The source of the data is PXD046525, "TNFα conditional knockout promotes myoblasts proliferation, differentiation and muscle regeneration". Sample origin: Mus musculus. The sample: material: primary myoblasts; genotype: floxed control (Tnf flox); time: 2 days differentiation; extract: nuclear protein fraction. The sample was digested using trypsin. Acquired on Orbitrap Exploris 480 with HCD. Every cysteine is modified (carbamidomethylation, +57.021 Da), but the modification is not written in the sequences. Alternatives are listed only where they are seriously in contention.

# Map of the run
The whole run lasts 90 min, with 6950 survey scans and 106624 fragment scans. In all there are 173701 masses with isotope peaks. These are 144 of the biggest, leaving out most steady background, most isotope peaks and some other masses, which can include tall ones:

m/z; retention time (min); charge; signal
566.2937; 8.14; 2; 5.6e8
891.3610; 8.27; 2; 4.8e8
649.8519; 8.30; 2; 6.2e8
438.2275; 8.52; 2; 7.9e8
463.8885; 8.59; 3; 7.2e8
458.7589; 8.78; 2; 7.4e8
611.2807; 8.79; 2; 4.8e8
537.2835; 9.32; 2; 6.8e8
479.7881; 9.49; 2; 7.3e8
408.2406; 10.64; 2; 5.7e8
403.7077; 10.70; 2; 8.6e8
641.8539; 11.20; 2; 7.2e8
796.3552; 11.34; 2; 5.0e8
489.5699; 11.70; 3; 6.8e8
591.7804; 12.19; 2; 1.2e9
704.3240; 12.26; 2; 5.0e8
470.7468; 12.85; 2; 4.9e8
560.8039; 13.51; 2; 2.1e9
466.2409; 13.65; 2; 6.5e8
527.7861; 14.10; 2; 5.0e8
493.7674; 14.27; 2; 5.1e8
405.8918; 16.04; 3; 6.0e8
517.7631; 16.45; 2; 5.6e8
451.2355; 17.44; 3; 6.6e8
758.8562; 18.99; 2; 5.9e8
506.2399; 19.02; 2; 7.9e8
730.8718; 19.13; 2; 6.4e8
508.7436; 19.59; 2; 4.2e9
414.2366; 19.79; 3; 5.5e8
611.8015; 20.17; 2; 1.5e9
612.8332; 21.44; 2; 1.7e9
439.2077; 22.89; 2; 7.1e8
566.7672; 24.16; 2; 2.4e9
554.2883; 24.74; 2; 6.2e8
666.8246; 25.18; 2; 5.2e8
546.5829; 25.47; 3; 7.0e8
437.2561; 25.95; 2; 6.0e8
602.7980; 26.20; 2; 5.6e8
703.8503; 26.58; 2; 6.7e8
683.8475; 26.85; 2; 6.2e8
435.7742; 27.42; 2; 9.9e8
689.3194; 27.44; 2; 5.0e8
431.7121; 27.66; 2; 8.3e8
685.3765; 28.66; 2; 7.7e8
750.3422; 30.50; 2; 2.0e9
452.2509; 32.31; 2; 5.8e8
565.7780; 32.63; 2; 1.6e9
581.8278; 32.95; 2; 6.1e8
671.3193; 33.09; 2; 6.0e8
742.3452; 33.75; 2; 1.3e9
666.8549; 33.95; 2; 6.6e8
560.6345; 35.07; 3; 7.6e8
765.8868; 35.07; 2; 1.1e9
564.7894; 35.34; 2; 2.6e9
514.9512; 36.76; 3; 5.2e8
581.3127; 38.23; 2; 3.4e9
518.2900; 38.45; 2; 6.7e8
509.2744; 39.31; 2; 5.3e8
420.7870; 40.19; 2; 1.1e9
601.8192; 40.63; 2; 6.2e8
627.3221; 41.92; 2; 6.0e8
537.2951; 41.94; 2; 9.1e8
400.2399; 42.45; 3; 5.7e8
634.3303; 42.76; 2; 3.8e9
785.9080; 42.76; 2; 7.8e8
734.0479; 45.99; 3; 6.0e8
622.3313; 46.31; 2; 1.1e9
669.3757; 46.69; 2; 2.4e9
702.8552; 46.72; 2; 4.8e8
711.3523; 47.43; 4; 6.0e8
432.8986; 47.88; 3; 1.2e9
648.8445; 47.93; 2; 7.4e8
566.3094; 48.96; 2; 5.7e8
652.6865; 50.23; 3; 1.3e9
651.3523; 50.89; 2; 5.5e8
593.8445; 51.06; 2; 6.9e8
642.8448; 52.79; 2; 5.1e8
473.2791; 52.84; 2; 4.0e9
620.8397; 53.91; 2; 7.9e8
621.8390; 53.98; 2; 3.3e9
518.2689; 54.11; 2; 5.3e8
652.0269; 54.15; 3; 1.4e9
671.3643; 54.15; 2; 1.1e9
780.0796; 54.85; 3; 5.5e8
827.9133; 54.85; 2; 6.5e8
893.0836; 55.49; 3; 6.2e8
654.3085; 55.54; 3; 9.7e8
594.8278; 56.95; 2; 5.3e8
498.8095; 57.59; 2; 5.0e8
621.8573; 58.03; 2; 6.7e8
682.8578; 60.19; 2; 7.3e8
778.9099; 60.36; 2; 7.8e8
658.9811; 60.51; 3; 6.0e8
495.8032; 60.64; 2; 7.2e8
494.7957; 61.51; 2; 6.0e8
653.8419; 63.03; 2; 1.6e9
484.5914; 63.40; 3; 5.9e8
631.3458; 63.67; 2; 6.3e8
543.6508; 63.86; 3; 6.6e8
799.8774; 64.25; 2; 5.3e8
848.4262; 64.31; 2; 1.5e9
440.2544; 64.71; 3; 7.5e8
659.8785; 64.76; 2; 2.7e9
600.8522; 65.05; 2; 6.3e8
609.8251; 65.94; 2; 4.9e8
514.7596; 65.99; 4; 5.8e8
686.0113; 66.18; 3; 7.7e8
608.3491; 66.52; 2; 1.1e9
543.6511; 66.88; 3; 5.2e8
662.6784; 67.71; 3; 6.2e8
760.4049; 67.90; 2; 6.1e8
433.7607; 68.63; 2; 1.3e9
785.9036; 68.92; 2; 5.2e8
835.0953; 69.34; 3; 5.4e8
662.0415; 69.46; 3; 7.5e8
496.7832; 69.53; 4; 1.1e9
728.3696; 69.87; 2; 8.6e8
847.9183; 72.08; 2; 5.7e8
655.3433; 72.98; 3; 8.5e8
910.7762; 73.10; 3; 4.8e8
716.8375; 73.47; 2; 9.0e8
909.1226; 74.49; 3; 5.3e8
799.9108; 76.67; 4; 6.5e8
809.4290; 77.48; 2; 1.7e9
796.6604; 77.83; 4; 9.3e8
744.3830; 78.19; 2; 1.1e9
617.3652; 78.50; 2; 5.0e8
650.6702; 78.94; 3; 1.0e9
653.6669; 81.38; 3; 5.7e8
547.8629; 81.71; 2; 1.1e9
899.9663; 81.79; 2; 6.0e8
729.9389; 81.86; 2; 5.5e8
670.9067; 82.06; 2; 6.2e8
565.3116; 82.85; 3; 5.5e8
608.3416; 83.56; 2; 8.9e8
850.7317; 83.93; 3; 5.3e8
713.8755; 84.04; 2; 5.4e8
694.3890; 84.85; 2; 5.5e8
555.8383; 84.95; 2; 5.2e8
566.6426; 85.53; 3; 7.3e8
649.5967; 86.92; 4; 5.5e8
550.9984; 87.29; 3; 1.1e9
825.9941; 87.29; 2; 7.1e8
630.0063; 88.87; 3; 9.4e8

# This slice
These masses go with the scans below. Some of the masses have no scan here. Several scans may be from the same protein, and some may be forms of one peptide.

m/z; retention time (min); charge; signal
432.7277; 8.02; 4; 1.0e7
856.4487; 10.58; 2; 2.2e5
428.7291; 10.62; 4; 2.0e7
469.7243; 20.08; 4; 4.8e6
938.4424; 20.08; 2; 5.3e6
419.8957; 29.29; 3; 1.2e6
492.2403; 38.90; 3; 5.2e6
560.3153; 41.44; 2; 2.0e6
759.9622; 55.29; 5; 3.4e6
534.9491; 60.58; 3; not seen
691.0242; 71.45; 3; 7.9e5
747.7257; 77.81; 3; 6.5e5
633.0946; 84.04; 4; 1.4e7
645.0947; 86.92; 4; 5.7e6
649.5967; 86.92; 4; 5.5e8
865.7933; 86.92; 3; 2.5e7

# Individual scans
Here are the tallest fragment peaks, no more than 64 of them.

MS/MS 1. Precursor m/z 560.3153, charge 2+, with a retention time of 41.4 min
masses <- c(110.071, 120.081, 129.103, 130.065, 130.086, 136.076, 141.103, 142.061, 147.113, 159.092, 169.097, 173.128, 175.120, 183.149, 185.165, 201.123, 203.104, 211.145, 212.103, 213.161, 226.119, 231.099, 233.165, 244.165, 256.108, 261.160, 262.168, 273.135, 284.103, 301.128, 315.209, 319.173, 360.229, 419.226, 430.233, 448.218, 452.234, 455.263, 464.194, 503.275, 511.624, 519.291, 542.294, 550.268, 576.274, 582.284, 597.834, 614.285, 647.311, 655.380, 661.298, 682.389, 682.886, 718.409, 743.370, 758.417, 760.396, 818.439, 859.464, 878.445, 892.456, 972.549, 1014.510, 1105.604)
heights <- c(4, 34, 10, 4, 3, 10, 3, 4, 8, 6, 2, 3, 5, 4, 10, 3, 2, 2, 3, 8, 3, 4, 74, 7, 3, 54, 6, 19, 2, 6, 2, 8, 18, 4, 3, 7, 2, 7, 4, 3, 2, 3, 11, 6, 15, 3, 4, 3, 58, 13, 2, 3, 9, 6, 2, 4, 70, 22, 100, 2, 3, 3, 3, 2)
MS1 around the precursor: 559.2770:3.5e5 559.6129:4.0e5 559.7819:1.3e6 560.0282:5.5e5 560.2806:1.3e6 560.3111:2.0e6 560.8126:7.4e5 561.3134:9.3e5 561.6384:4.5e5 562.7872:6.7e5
Peak labels: y1 at 175.120 | y3 at 319.173 | y4 at 448.218 | y5 at 576.274 | y6 at 647.311 | y7 at 760.396 | y8 at 859.464 | y8^2+ at 430.233 | y9 at 972.549 | b2 at 261.160 | b3 at 360.229 | y7-17 at 743.370 | b6-17 at 655.380 | a2 at 233.165 | internal IV-28 at 185.165 | internal IV at 213.161 | F immonium at 120.081
Candidate sequences:
* FIVLAQEGSR | 99%
From: Myosin light chain kinase, smooth muscle (Mylk, Q6PDN3)
Apparently also in the isolation window: NWYISPNPK/2 at m/z 559.78, with y1 at 147.113 | y2 at 244.165 | b2 at 301.128 | y4 at 455.263 | b3 at 464.194 | y5 at 542.294 | y7 at 818.439

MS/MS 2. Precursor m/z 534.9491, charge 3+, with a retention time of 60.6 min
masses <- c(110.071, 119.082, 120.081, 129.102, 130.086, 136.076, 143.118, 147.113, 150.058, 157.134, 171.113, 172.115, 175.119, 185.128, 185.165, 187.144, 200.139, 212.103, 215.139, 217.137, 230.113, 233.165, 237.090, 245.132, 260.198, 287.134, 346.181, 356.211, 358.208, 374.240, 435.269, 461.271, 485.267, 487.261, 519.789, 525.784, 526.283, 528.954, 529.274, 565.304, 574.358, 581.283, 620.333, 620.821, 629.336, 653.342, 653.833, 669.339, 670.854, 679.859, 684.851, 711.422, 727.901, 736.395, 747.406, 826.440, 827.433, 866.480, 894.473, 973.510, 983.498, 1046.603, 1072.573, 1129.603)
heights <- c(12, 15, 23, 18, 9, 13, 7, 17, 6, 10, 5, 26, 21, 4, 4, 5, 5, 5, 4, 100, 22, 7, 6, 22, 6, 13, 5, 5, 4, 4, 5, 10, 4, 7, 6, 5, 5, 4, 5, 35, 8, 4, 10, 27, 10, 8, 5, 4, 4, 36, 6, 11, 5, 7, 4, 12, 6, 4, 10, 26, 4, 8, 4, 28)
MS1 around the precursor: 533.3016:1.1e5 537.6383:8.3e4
Peak labels: y1 at 147.113 | y2 at 260.198 | y3 at 374.240 | y4 at 461.271 | y5 at 574.358 | y6 at 711.422 | y6^2+ at 356.211 | y7 at 826.440 | y8 at 973.510 | y8^2+ at 487.261 | y9 at 1072.573 | y10 at 1129.603 | y10^2+ at 565.304 | y11^2+ at 629.336 | y12^2+ at 679.859 | y13^2+ at 736.395 | b2 at 245.132 | b3 at 346.181 | y1-18 at 129.102 | y1-17 at 130.086 | y11-18^2+ at 620.333 | y11-17^2+ at 620.821 | y12-18^2+ at 670.854 | a2 at 217.137 | prec-18^3+ at 528.954 | prec-17^3+ at 529.274 | internal LT-28 at 187.144 | internal TQ-18 at 212.103 | internal LT at 215.139 | internal TQ at 230.113 | internal TQG at 287.134 | H immonium at 110.071 | F immonium at 120.081
Candidate sequences:
* MLTQGVFDHLSNLK | 99%
From: Leucine-rich repeat transmembrane protein FLRT2 (Flrt2, Q8BLU0)

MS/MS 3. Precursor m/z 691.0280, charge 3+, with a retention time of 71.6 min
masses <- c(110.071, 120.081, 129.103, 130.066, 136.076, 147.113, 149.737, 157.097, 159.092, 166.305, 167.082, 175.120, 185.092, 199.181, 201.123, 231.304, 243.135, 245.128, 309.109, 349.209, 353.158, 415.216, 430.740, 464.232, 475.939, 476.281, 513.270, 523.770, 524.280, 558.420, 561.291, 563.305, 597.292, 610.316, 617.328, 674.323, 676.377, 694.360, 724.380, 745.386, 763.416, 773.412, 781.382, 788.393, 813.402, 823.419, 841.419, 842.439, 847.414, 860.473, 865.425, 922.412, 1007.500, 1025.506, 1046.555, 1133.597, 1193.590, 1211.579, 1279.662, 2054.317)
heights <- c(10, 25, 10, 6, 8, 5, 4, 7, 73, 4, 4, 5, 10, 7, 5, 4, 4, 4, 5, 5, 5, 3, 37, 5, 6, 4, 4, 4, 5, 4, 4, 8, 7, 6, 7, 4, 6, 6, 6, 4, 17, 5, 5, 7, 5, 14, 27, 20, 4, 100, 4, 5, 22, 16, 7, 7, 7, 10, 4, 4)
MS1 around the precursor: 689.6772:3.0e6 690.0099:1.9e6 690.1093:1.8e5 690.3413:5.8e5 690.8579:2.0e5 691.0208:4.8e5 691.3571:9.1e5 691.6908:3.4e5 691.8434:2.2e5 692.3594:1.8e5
Peak labels: y1 at 147.113 | y3 at 349.209 | y4 at 464.232 | y5 at 563.305 | y6 at 676.377 | y7 at 763.416 | y8 at 860.473 | y8^2+ at 430.740 | y9 at 1046.555 | y9^2+ at 523.770 | y10 at 1133.597 | b2 at 245.128 | b8 at 841.419 | b10 at 1025.506 | b11 at 1211.579 | y1-18 at 129.103 | b8-18 at 823.419 | b10-18 at 1007.500 | b11-18 at 1193.590 | b11-18^2+ at 597.292 | internal PS-28 at 157.097 | internal PS-18 at 167.082 | internal PS at 185.092 | internal SL at 201.123 | internal SLVD at 415.216 | H immonium at 110.071 | F immonium at 120.081 | W immonium at 159.092
Candidate sequences:
* FPHLTSSAPSWPSLVDTTK | 90%
From: Pre-mRNA 3'-end-processing factor FIP1 (Fip1l1, Q9D824)

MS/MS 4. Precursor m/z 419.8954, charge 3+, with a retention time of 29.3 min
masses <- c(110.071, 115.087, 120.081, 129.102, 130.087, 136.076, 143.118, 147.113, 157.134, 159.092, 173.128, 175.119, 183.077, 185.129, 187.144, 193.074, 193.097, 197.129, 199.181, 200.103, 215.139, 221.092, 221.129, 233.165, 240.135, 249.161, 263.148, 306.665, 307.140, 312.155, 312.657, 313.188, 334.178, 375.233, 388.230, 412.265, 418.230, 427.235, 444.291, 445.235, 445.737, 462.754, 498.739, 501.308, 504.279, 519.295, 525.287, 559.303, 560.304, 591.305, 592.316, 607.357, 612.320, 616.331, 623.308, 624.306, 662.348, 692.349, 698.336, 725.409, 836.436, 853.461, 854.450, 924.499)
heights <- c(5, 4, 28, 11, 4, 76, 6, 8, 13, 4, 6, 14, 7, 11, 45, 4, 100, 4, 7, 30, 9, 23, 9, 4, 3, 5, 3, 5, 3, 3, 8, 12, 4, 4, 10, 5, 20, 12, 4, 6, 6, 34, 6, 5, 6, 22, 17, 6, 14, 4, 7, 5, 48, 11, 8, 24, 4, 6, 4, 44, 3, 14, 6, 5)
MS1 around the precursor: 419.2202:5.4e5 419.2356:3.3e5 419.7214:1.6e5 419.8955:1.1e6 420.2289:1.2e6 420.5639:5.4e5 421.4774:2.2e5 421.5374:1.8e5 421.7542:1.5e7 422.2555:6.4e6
Peak labels: y1 at 175.119 | y3 at 388.230 | y4 at 525.287 | y4^2+ at 263.148 | y5 at 612.320 | y5^2+ at 306.665 | y6 at 725.409 | y7 at 853.461 | y7^2+ at 427.235 | y8 at 924.499 | y8^2+ at 462.754 | y9^2+ at 519.295 | b2 at 221.092 | b3 at 334.178 | y7-17 at 836.436 | y7-18^2+ at 418.230 | y10-17^2+ at 592.316 | a2 at 193.097 | internal LA-28 at 157.134 | internal LA at 185.129 | internal AQ at 200.103 | internal LAQ at 313.188 | H immonium at 110.071 | Y immonium at 136.076
Candidate sequences:
* GYLAQLSHNVR | 99%
From: Divergent protein kinase domain 2A (Dipk2a, Q3USZ8)

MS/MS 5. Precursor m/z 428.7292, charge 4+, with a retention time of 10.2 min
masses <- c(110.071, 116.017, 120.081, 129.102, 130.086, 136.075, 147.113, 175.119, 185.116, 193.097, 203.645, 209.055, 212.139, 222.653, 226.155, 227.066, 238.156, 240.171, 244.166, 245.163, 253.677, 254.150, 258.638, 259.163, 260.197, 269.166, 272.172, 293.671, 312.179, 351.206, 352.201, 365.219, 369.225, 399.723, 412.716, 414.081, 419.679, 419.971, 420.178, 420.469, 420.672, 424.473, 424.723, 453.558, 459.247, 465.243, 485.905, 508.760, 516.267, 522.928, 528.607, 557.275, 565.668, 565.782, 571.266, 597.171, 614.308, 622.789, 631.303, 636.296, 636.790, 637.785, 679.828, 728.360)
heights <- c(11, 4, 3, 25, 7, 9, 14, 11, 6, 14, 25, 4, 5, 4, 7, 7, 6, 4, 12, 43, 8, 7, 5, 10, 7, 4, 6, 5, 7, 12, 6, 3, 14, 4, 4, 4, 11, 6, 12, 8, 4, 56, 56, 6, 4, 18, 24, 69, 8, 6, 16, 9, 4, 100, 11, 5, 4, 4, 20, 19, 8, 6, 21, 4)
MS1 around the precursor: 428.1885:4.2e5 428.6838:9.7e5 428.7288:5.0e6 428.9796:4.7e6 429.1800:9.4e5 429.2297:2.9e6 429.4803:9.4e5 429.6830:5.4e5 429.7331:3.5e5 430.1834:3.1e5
Peak labels: y1 at 175.119 | y2 at 272.172 | y3 at 369.225 | y3^2+ at 185.116 | y6 at 614.308 | y7^2+ at 399.723 | y8^2+ at 465.243 | y9^2+ at 508.760 | y10^2+ at 565.782 | y11^2+ at 631.303 | y12^2+ at 679.828 | y12^3+ at 453.558 | y13^2+ at 728.360 | y13^3+ at 485.905 | y14^3+ at 528.607 | b2^2+ at 129.102 | b4^2+ at 226.155 | y3-17 at 352.201 | y10-17^2+ at 557.275 | y11-17^2+ at 622.789 | b2-17 at 240.171 | prec-17^4+ at 424.473 | prec-17^4+ isotope at 424.723
Candidate sequences:
* KKPPMNSMR[Dimethyl]GGMPPR | 90%
From: RNA-binding protein EWS (Ewsr1, Q61545)

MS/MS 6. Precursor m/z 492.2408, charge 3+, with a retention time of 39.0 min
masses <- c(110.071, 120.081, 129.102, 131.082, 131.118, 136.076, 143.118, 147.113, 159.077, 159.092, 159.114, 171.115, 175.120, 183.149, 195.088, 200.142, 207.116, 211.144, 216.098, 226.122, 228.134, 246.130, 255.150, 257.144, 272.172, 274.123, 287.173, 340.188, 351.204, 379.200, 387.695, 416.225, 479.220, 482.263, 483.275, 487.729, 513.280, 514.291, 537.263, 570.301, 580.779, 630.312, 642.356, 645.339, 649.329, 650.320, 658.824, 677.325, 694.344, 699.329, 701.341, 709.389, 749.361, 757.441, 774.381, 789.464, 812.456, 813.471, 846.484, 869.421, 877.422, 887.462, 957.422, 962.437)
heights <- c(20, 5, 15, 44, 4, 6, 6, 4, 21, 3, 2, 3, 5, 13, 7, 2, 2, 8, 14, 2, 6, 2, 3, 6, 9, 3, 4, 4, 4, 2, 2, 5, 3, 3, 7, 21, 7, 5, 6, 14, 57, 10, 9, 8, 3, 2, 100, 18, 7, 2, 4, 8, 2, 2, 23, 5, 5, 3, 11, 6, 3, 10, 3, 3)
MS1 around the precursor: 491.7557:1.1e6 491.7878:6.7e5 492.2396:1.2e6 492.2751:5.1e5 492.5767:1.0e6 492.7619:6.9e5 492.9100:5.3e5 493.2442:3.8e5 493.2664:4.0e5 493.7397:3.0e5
Peak labels: nothing assigned
Candidate sequences: no confident match

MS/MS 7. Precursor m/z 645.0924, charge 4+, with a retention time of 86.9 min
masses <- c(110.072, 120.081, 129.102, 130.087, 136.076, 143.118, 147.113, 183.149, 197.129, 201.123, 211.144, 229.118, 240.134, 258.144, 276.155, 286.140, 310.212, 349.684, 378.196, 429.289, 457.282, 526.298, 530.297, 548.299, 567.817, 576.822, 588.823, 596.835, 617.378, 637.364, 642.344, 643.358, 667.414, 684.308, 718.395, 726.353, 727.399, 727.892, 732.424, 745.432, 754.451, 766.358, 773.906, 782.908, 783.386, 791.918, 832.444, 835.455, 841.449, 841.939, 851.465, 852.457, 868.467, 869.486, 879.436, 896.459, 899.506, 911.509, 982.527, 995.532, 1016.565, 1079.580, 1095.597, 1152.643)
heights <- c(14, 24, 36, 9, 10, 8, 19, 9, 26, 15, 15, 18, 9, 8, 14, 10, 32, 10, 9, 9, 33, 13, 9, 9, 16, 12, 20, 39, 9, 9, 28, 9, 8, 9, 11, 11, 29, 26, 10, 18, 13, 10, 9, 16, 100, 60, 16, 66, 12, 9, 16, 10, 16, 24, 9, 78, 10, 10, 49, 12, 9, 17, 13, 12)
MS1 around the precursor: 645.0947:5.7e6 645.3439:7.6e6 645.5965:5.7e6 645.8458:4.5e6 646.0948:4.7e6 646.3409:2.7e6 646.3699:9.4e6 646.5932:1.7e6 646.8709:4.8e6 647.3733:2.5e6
Peak labels: y1 at 147.113 | y5 at 548.299 | y7 at 732.424 | y8 at 869.486 | y10^2+ at 526.298 | y11 at 1152.643 | y11^2+ at 576.822 | y12^2+ at 642.344 | y14^2+ at 727.399 | y15^2+ at 791.918 | y16^2+ at 841.449 | b6 at 726.353 | b7 at 783.386 | b8 at 896.459 | b9 at 995.532 | y1-18 at 129.102 | y1-17 at 130.087 | y2-17 at 258.144 | y5-18 at 530.297 | y8-18 at 851.465 | y8-17 at 852.457 | y11-18^2+ at 567.817 | y14-18^2+ at 718.395 | y15-18^2+ at 782.908 | y16-18^2+ at 832.444 | b7-17 at 766.358 | b8-17 at 879.436 | a8 at 868.467 | internal VE-28 at 201.123 | internal VE at 229.118 | internal VEG at 286.140 | H immonium at 110.072 | F immonium at 120.081
Candidate sequences:
* VIHDNFGIVEGLMTT[Dehydrated]VHAITATQK | 80%
* VIHDNFGIVEGLMT[Dehydrated]TVHAITATQK | 10%
* anything else | 10%
From: Glyceraldehyde-3-phosphate dehydrogenase (Gapdh, P16858)

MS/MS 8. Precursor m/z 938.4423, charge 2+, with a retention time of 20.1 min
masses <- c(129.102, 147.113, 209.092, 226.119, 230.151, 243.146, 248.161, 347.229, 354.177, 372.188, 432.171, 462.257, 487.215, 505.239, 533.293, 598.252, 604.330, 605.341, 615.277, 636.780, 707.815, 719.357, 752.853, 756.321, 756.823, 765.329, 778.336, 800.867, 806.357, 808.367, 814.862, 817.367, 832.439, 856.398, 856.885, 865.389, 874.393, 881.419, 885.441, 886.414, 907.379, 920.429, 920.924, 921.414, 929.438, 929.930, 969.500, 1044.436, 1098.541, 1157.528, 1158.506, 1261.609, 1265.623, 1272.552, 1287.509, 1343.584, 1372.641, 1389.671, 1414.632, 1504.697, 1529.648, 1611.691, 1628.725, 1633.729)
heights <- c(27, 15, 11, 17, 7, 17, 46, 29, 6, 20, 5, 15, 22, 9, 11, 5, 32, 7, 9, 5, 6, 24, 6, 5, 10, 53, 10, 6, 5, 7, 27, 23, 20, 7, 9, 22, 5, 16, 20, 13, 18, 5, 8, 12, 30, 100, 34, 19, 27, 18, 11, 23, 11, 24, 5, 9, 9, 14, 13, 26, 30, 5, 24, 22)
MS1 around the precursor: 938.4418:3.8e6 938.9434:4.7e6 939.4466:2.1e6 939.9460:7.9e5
Peak labels: y1 at 147.113 | y2 at 248.161 | y3 at 347.229 | y4 at 462.257 | y5 at 533.293 | y6 at 604.330 | y7 at 719.357 | y8 at 832.439 | y9 at 969.500 | y10 at 1098.541 | y11 at 1261.609 | y12 at 1389.671 | y13 at 1504.697 | y13^2+ at 752.853 | y14 at 1633.729 | y14^2+ at 817.367 | y15^2+ at 881.419 | b2 at 243.146 | b3 at 372.188 | b4 at 487.215 | b5 at 615.277 | b6 at 778.336 | b7 at 907.379 | b8 at 1044.436 | b9 at 1157.528 | b10 at 1272.552 | b10^2+ at 636.780 | b11 at 1343.584 | b12 at 1414.632 | b12^2+ at 707.815 | b13 at 1529.648 | b13^2+ at 765.329 | b14 at 1628.725 | b14^2+ at 814.862 | b15^2+ at 865.389 | y1-18 at 129.102 | y2-18 at 230.151 | y12-17 at 1372.641 | y14-18^2+ at 808.367 | b2-17 at 226.119 | b3-18 at 354.177 | b5-17 at 598.252 | b13-18^2+ at 756.321 | b13-17^2+ at 756.823 | b14-17 at 1611.691 | b14-17^2+ at 806.357 | b15-17^2+ at 856.885 | prec-18^2+ at 929.438 | prec-17^2+ at 929.930
Candidate sequences:
* NKEDQYEHLDAADVTK | 99%
From: Heat shock 70 kDa protein 4 (Hspa4, Q61316)

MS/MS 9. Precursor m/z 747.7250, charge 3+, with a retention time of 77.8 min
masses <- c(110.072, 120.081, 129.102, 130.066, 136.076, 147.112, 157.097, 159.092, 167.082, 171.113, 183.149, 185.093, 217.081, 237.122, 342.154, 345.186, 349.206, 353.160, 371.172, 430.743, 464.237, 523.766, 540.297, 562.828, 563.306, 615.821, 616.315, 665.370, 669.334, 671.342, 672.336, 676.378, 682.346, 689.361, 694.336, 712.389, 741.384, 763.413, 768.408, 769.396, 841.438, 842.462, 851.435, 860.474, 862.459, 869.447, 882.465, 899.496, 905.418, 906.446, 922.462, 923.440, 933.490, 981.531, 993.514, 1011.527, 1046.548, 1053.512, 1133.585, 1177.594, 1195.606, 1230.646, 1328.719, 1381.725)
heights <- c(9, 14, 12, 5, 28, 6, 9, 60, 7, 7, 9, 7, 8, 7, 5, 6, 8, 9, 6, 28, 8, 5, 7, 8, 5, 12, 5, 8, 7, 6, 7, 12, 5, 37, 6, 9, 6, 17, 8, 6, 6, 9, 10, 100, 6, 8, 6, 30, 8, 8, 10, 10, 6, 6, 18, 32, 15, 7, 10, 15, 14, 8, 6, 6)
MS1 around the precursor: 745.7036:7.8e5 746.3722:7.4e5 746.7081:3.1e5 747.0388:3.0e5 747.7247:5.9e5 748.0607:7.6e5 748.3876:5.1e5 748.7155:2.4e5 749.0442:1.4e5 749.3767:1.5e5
Relative to scan 3, this peptide measures about 170.09 Da heavier. Recurring here: scan 3's y4, y5, y6, y7, y8, y8^2+, y9 and y10. Moved by the same mass: that scan's b8 to 1011.527 (b10 here), b10 to 1195.606 (b12 here).
Peak labels: y1 at 147.112 | y3 at 349.206 | y4 at 464.237 | y5 at 563.306 | y6 at 676.378 | y7 at 763.413 | y8 at 860.474 | y8^2+ at 430.743 | y9 at 1046.548 | y10 at 1133.585 | y11 at 1230.646 | y11^2+ at 615.821 | b2 at 171.113 | b6 at 665.370 | b10 at 1011.527 | b12 at 1195.606 | y1-18 at 129.102 | y8-18 at 842.462 | b9-18 at 922.462 | b10-18 at 993.514 | b12-18 at 1177.594 | b13-18^2+ at 682.346 | internal PS-28 at 157.097 | internal PS-18 at 167.082 | internal PS at 185.093 | internal DT at 217.081 | internal PSW-18 at 353.160 | internal PSW at 371.172 | H immonium at 110.072 | F immonium at 120.081 | W immonium at 159.092
Candidate sequences:
* VAFPHLTSSAPSWPSLVDTTK | 99%
From: Pre-mRNA 3'-end-processing factor FIP1 (Fip1l1, Q9D824)

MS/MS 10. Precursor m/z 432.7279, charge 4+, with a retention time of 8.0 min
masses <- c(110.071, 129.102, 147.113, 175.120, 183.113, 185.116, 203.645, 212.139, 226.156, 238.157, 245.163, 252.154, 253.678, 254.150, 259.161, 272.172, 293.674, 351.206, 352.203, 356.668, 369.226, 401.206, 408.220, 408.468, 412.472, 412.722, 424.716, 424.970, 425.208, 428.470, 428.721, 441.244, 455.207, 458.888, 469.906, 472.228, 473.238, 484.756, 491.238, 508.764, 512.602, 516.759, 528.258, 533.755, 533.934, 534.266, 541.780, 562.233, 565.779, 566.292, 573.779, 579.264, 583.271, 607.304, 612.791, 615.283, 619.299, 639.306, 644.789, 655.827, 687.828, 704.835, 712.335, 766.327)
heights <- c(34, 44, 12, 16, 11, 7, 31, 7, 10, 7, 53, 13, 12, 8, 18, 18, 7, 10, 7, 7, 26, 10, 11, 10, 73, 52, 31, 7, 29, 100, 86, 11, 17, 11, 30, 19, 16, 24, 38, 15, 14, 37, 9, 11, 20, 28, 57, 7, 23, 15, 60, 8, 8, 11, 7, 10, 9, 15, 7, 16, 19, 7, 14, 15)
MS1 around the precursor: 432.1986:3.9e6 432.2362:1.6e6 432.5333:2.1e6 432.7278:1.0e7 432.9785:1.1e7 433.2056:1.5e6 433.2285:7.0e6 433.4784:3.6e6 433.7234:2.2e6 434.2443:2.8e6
Against scan 5, this peptide measures about 15.99 Da heavier. Recurring here: that scan's b2^2+, b4^2+, y1, y2, y3 and y3^2+. Moved by the same mass, divided by the ion's charge: that scan's y8^2+ to 473.238, y9^2+ to 516.759, y10^2+ to 573.779, y11^2+ to 639.306, y12^2+ to 687.828.
Peak labels: y1 at 175.120 | y2 at 272.172 | y3 at 369.226 | y3^2+ at 185.116 | y8^2+ at 473.238 | y9^2+ at 516.759 | y10^2+ at 573.779 | y11^2+ at 639.306 | y12^2+ at 687.828 | y12^3+ at 458.888 | y13^3+ at 491.238 | y14^3+ at 533.934 | b2^2+ at 129.102 | b4^2+ at 226.156 | y3-17 at 352.203 | y8-64^2+ at 441.244 | y9-64^2+ at 484.756 | y10-64^2+ at 541.780 | y11-64^2+ at 607.304 | y12-64^2+ at 655.827 | prec-17^4+ at 428.470 | prec-17^4+ isotope at 428.721 | y14^3+ isotope at 534.266
Candidate sequences:
* KKPPMNSMR[Dimethyl]GGM[Oxidation]PPR | 55%
* KKPPMNSM[Oxidation]R[Dimethyl]GGMPPR | 30%
* anything else | 15%
From: RNA-binding protein EWS (Ewsr1, Q61545)

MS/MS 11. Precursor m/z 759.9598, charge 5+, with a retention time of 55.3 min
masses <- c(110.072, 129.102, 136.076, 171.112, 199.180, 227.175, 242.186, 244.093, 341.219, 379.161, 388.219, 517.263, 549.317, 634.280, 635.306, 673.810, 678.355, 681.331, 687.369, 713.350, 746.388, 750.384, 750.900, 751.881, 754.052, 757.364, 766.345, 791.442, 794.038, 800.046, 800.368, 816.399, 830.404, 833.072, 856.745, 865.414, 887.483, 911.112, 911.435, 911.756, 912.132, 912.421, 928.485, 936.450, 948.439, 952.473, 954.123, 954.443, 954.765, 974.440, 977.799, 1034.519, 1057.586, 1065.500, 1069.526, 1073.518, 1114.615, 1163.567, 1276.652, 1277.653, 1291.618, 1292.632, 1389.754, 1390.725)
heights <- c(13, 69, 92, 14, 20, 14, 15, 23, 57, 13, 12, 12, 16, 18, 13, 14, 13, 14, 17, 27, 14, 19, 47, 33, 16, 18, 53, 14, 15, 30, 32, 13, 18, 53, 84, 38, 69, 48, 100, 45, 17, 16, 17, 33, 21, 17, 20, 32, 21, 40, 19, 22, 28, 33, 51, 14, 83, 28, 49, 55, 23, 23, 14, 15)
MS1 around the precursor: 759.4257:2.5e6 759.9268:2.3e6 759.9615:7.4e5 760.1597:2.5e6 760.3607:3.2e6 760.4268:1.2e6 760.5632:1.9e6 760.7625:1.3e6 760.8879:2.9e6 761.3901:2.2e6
Peak labels: y3 at 341.219 | y3^2+ at 171.112 | y12 at 1292.632 | y19^2+ at 952.473 | y21^2+ at 1069.526 | y21^3+ at 713.350 | y23^3+ at 800.046 | y24^3+ at 833.072 | y25^3+ at 856.745 | y26^3+ at 911.112 | y27^3+ at 954.123 | y28^3+ at 977.799 | b5 at 635.306 | b6 at 766.345 | b7 at 865.414 | b8 at 936.450 | b9 at 1065.500 | b26^3+ at 954.443 | y1-18 at 129.102 | y10-17^2+ at 517.263 | H immonium at 110.072 | Y immonium at 136.076
Candidate sequences:
* VKDEYMVAEYAVEMPHSSVGGSHLEDASGEIHPPK | 90%
From: Zinc finger protein 148 (Znf148, Q61624)
Apparently also in the isolation window: DAGYGGISLAVEGPSK/2 at m/z 760.89, with b3 at 244.093 | y4 at 388.219 | y7 at 687.369 | y9 at 887.483 | y12 at 1114.615

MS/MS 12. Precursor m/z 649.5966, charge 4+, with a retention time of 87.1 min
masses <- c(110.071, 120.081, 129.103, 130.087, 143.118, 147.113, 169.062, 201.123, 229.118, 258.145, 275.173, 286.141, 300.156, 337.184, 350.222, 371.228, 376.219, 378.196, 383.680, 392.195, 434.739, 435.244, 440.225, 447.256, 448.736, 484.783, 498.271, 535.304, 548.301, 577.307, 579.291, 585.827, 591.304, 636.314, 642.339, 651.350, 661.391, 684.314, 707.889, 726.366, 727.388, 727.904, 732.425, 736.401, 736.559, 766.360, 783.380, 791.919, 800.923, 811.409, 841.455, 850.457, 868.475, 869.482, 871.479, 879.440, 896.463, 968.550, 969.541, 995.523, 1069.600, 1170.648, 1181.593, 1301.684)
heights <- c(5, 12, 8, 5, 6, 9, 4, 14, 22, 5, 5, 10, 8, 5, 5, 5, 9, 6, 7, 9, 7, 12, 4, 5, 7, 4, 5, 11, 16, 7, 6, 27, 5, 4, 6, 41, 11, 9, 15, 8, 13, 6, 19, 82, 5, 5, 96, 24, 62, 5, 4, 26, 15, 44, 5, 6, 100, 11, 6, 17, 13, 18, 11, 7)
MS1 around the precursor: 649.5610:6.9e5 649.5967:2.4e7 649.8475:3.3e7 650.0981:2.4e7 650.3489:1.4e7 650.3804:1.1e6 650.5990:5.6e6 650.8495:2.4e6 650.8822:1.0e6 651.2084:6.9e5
Peak labels: y1 at 147.113 | y2 at 275.173 | y3 at 376.219 | y4 at 447.256 | y5 at 548.301 | y6 at 661.391 | y7 at 732.425 | y8 at 869.482 | y8^2+ at 435.244 | y9 at 968.550 | y9^2+ at 484.783 | y10 at 1069.600 | y10^2+ at 535.304 | y11 at 1170.648 | y11^2+ at 585.827 | y12 at 1301.684 | y12^2+ at 651.350 | y13^2+ at 707.889 | y14^2+ at 736.401 | y15^2+ at 800.923 | y16^2+ at 850.457 | b3 at 350.222 | b5 at 579.291 | b6 at 726.366 | b7 at 783.380 | b7^2+ at 392.195 | b8 at 896.463 | b8^2+ at 448.736 | b9 at 995.523 | b9^2+ at 498.271 | b11 at 1181.593 | b11^2+ at 591.304 | y1-18 at 129.103 | y1-17 at 130.087 | y2-17 at 258.145 | y11-17^2+ at 577.307 | y12-18^2+ at 642.339 | y14-18^2+ at 727.388 | y15-18^2+ at 791.919 | y16-18^2+ at 841.455 | b7-17 at 766.360 | b7-17^2+ at 383.680 | b8-17 at 879.440 | b8-17^2+ at 440.225 | internal TV at 201.123 | internal VE at 229.118 | internal VEG at 286.141 | internal EGL at 300.156 | H immonium at 110.071 | F immonium at 120.081
Candidate sequences:
* VIHDNFGIVEGLMTTVHAITATQK | 99%
From: Glyceraldehyde-3-phosphate dehydrogenase (Gapdh, P16858)

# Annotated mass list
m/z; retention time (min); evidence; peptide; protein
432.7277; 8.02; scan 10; KKPPMNSMR[Dimethyl]GGM[Oxidation]PPR (site uncertain); Ewsr1
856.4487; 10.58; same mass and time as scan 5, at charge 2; KKPPMNSMR[Dimethyl]GGMPPR; Ewsr1
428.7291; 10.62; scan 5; KKPPMNSMR[Dimethyl]GGMPPR; Ewsr1
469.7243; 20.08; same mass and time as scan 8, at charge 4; NKEDQYEHLDAADVTK; Hspa4
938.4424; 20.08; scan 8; NKEDQYEHLDAADVTK; Hspa4
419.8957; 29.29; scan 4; GYLAQLSHNVR; Dipk2a
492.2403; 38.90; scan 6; unassigned; -
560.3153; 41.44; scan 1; FIVLAQEGSR; Mylk
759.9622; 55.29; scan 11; VKDEYMVAEYAVEMPHSSVGGSHLEDASGEIHPPK; Znf148
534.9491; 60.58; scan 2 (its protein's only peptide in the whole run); MLTQGVFDHLSNLK; Flrt2 (rests on one peptide)
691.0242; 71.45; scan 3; FPHLTSSAPSWPSLVDTTK; Fip1l1
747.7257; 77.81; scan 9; VAFPHLTSSAPSWPSLVDTTK; Fip1l1
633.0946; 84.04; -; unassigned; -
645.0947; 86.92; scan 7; VIHDNFGIVEGLMTT[Dehydrated]VHAITATQK (site uncertain); Gapdh
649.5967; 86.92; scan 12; VIHDNFGIVEGLMTTVHAITATQK; Gapdh
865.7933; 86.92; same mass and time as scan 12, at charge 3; VIHDNFGIVEGLMTTVHAITATQK; Gapdh

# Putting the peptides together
- Scans 3 and 9: 2 peptides of Pre-mRNA 3'-end-processing factor FIP1 (Fip1l1, Q9D824). These scans cover residues 414-434 of its 581 residues.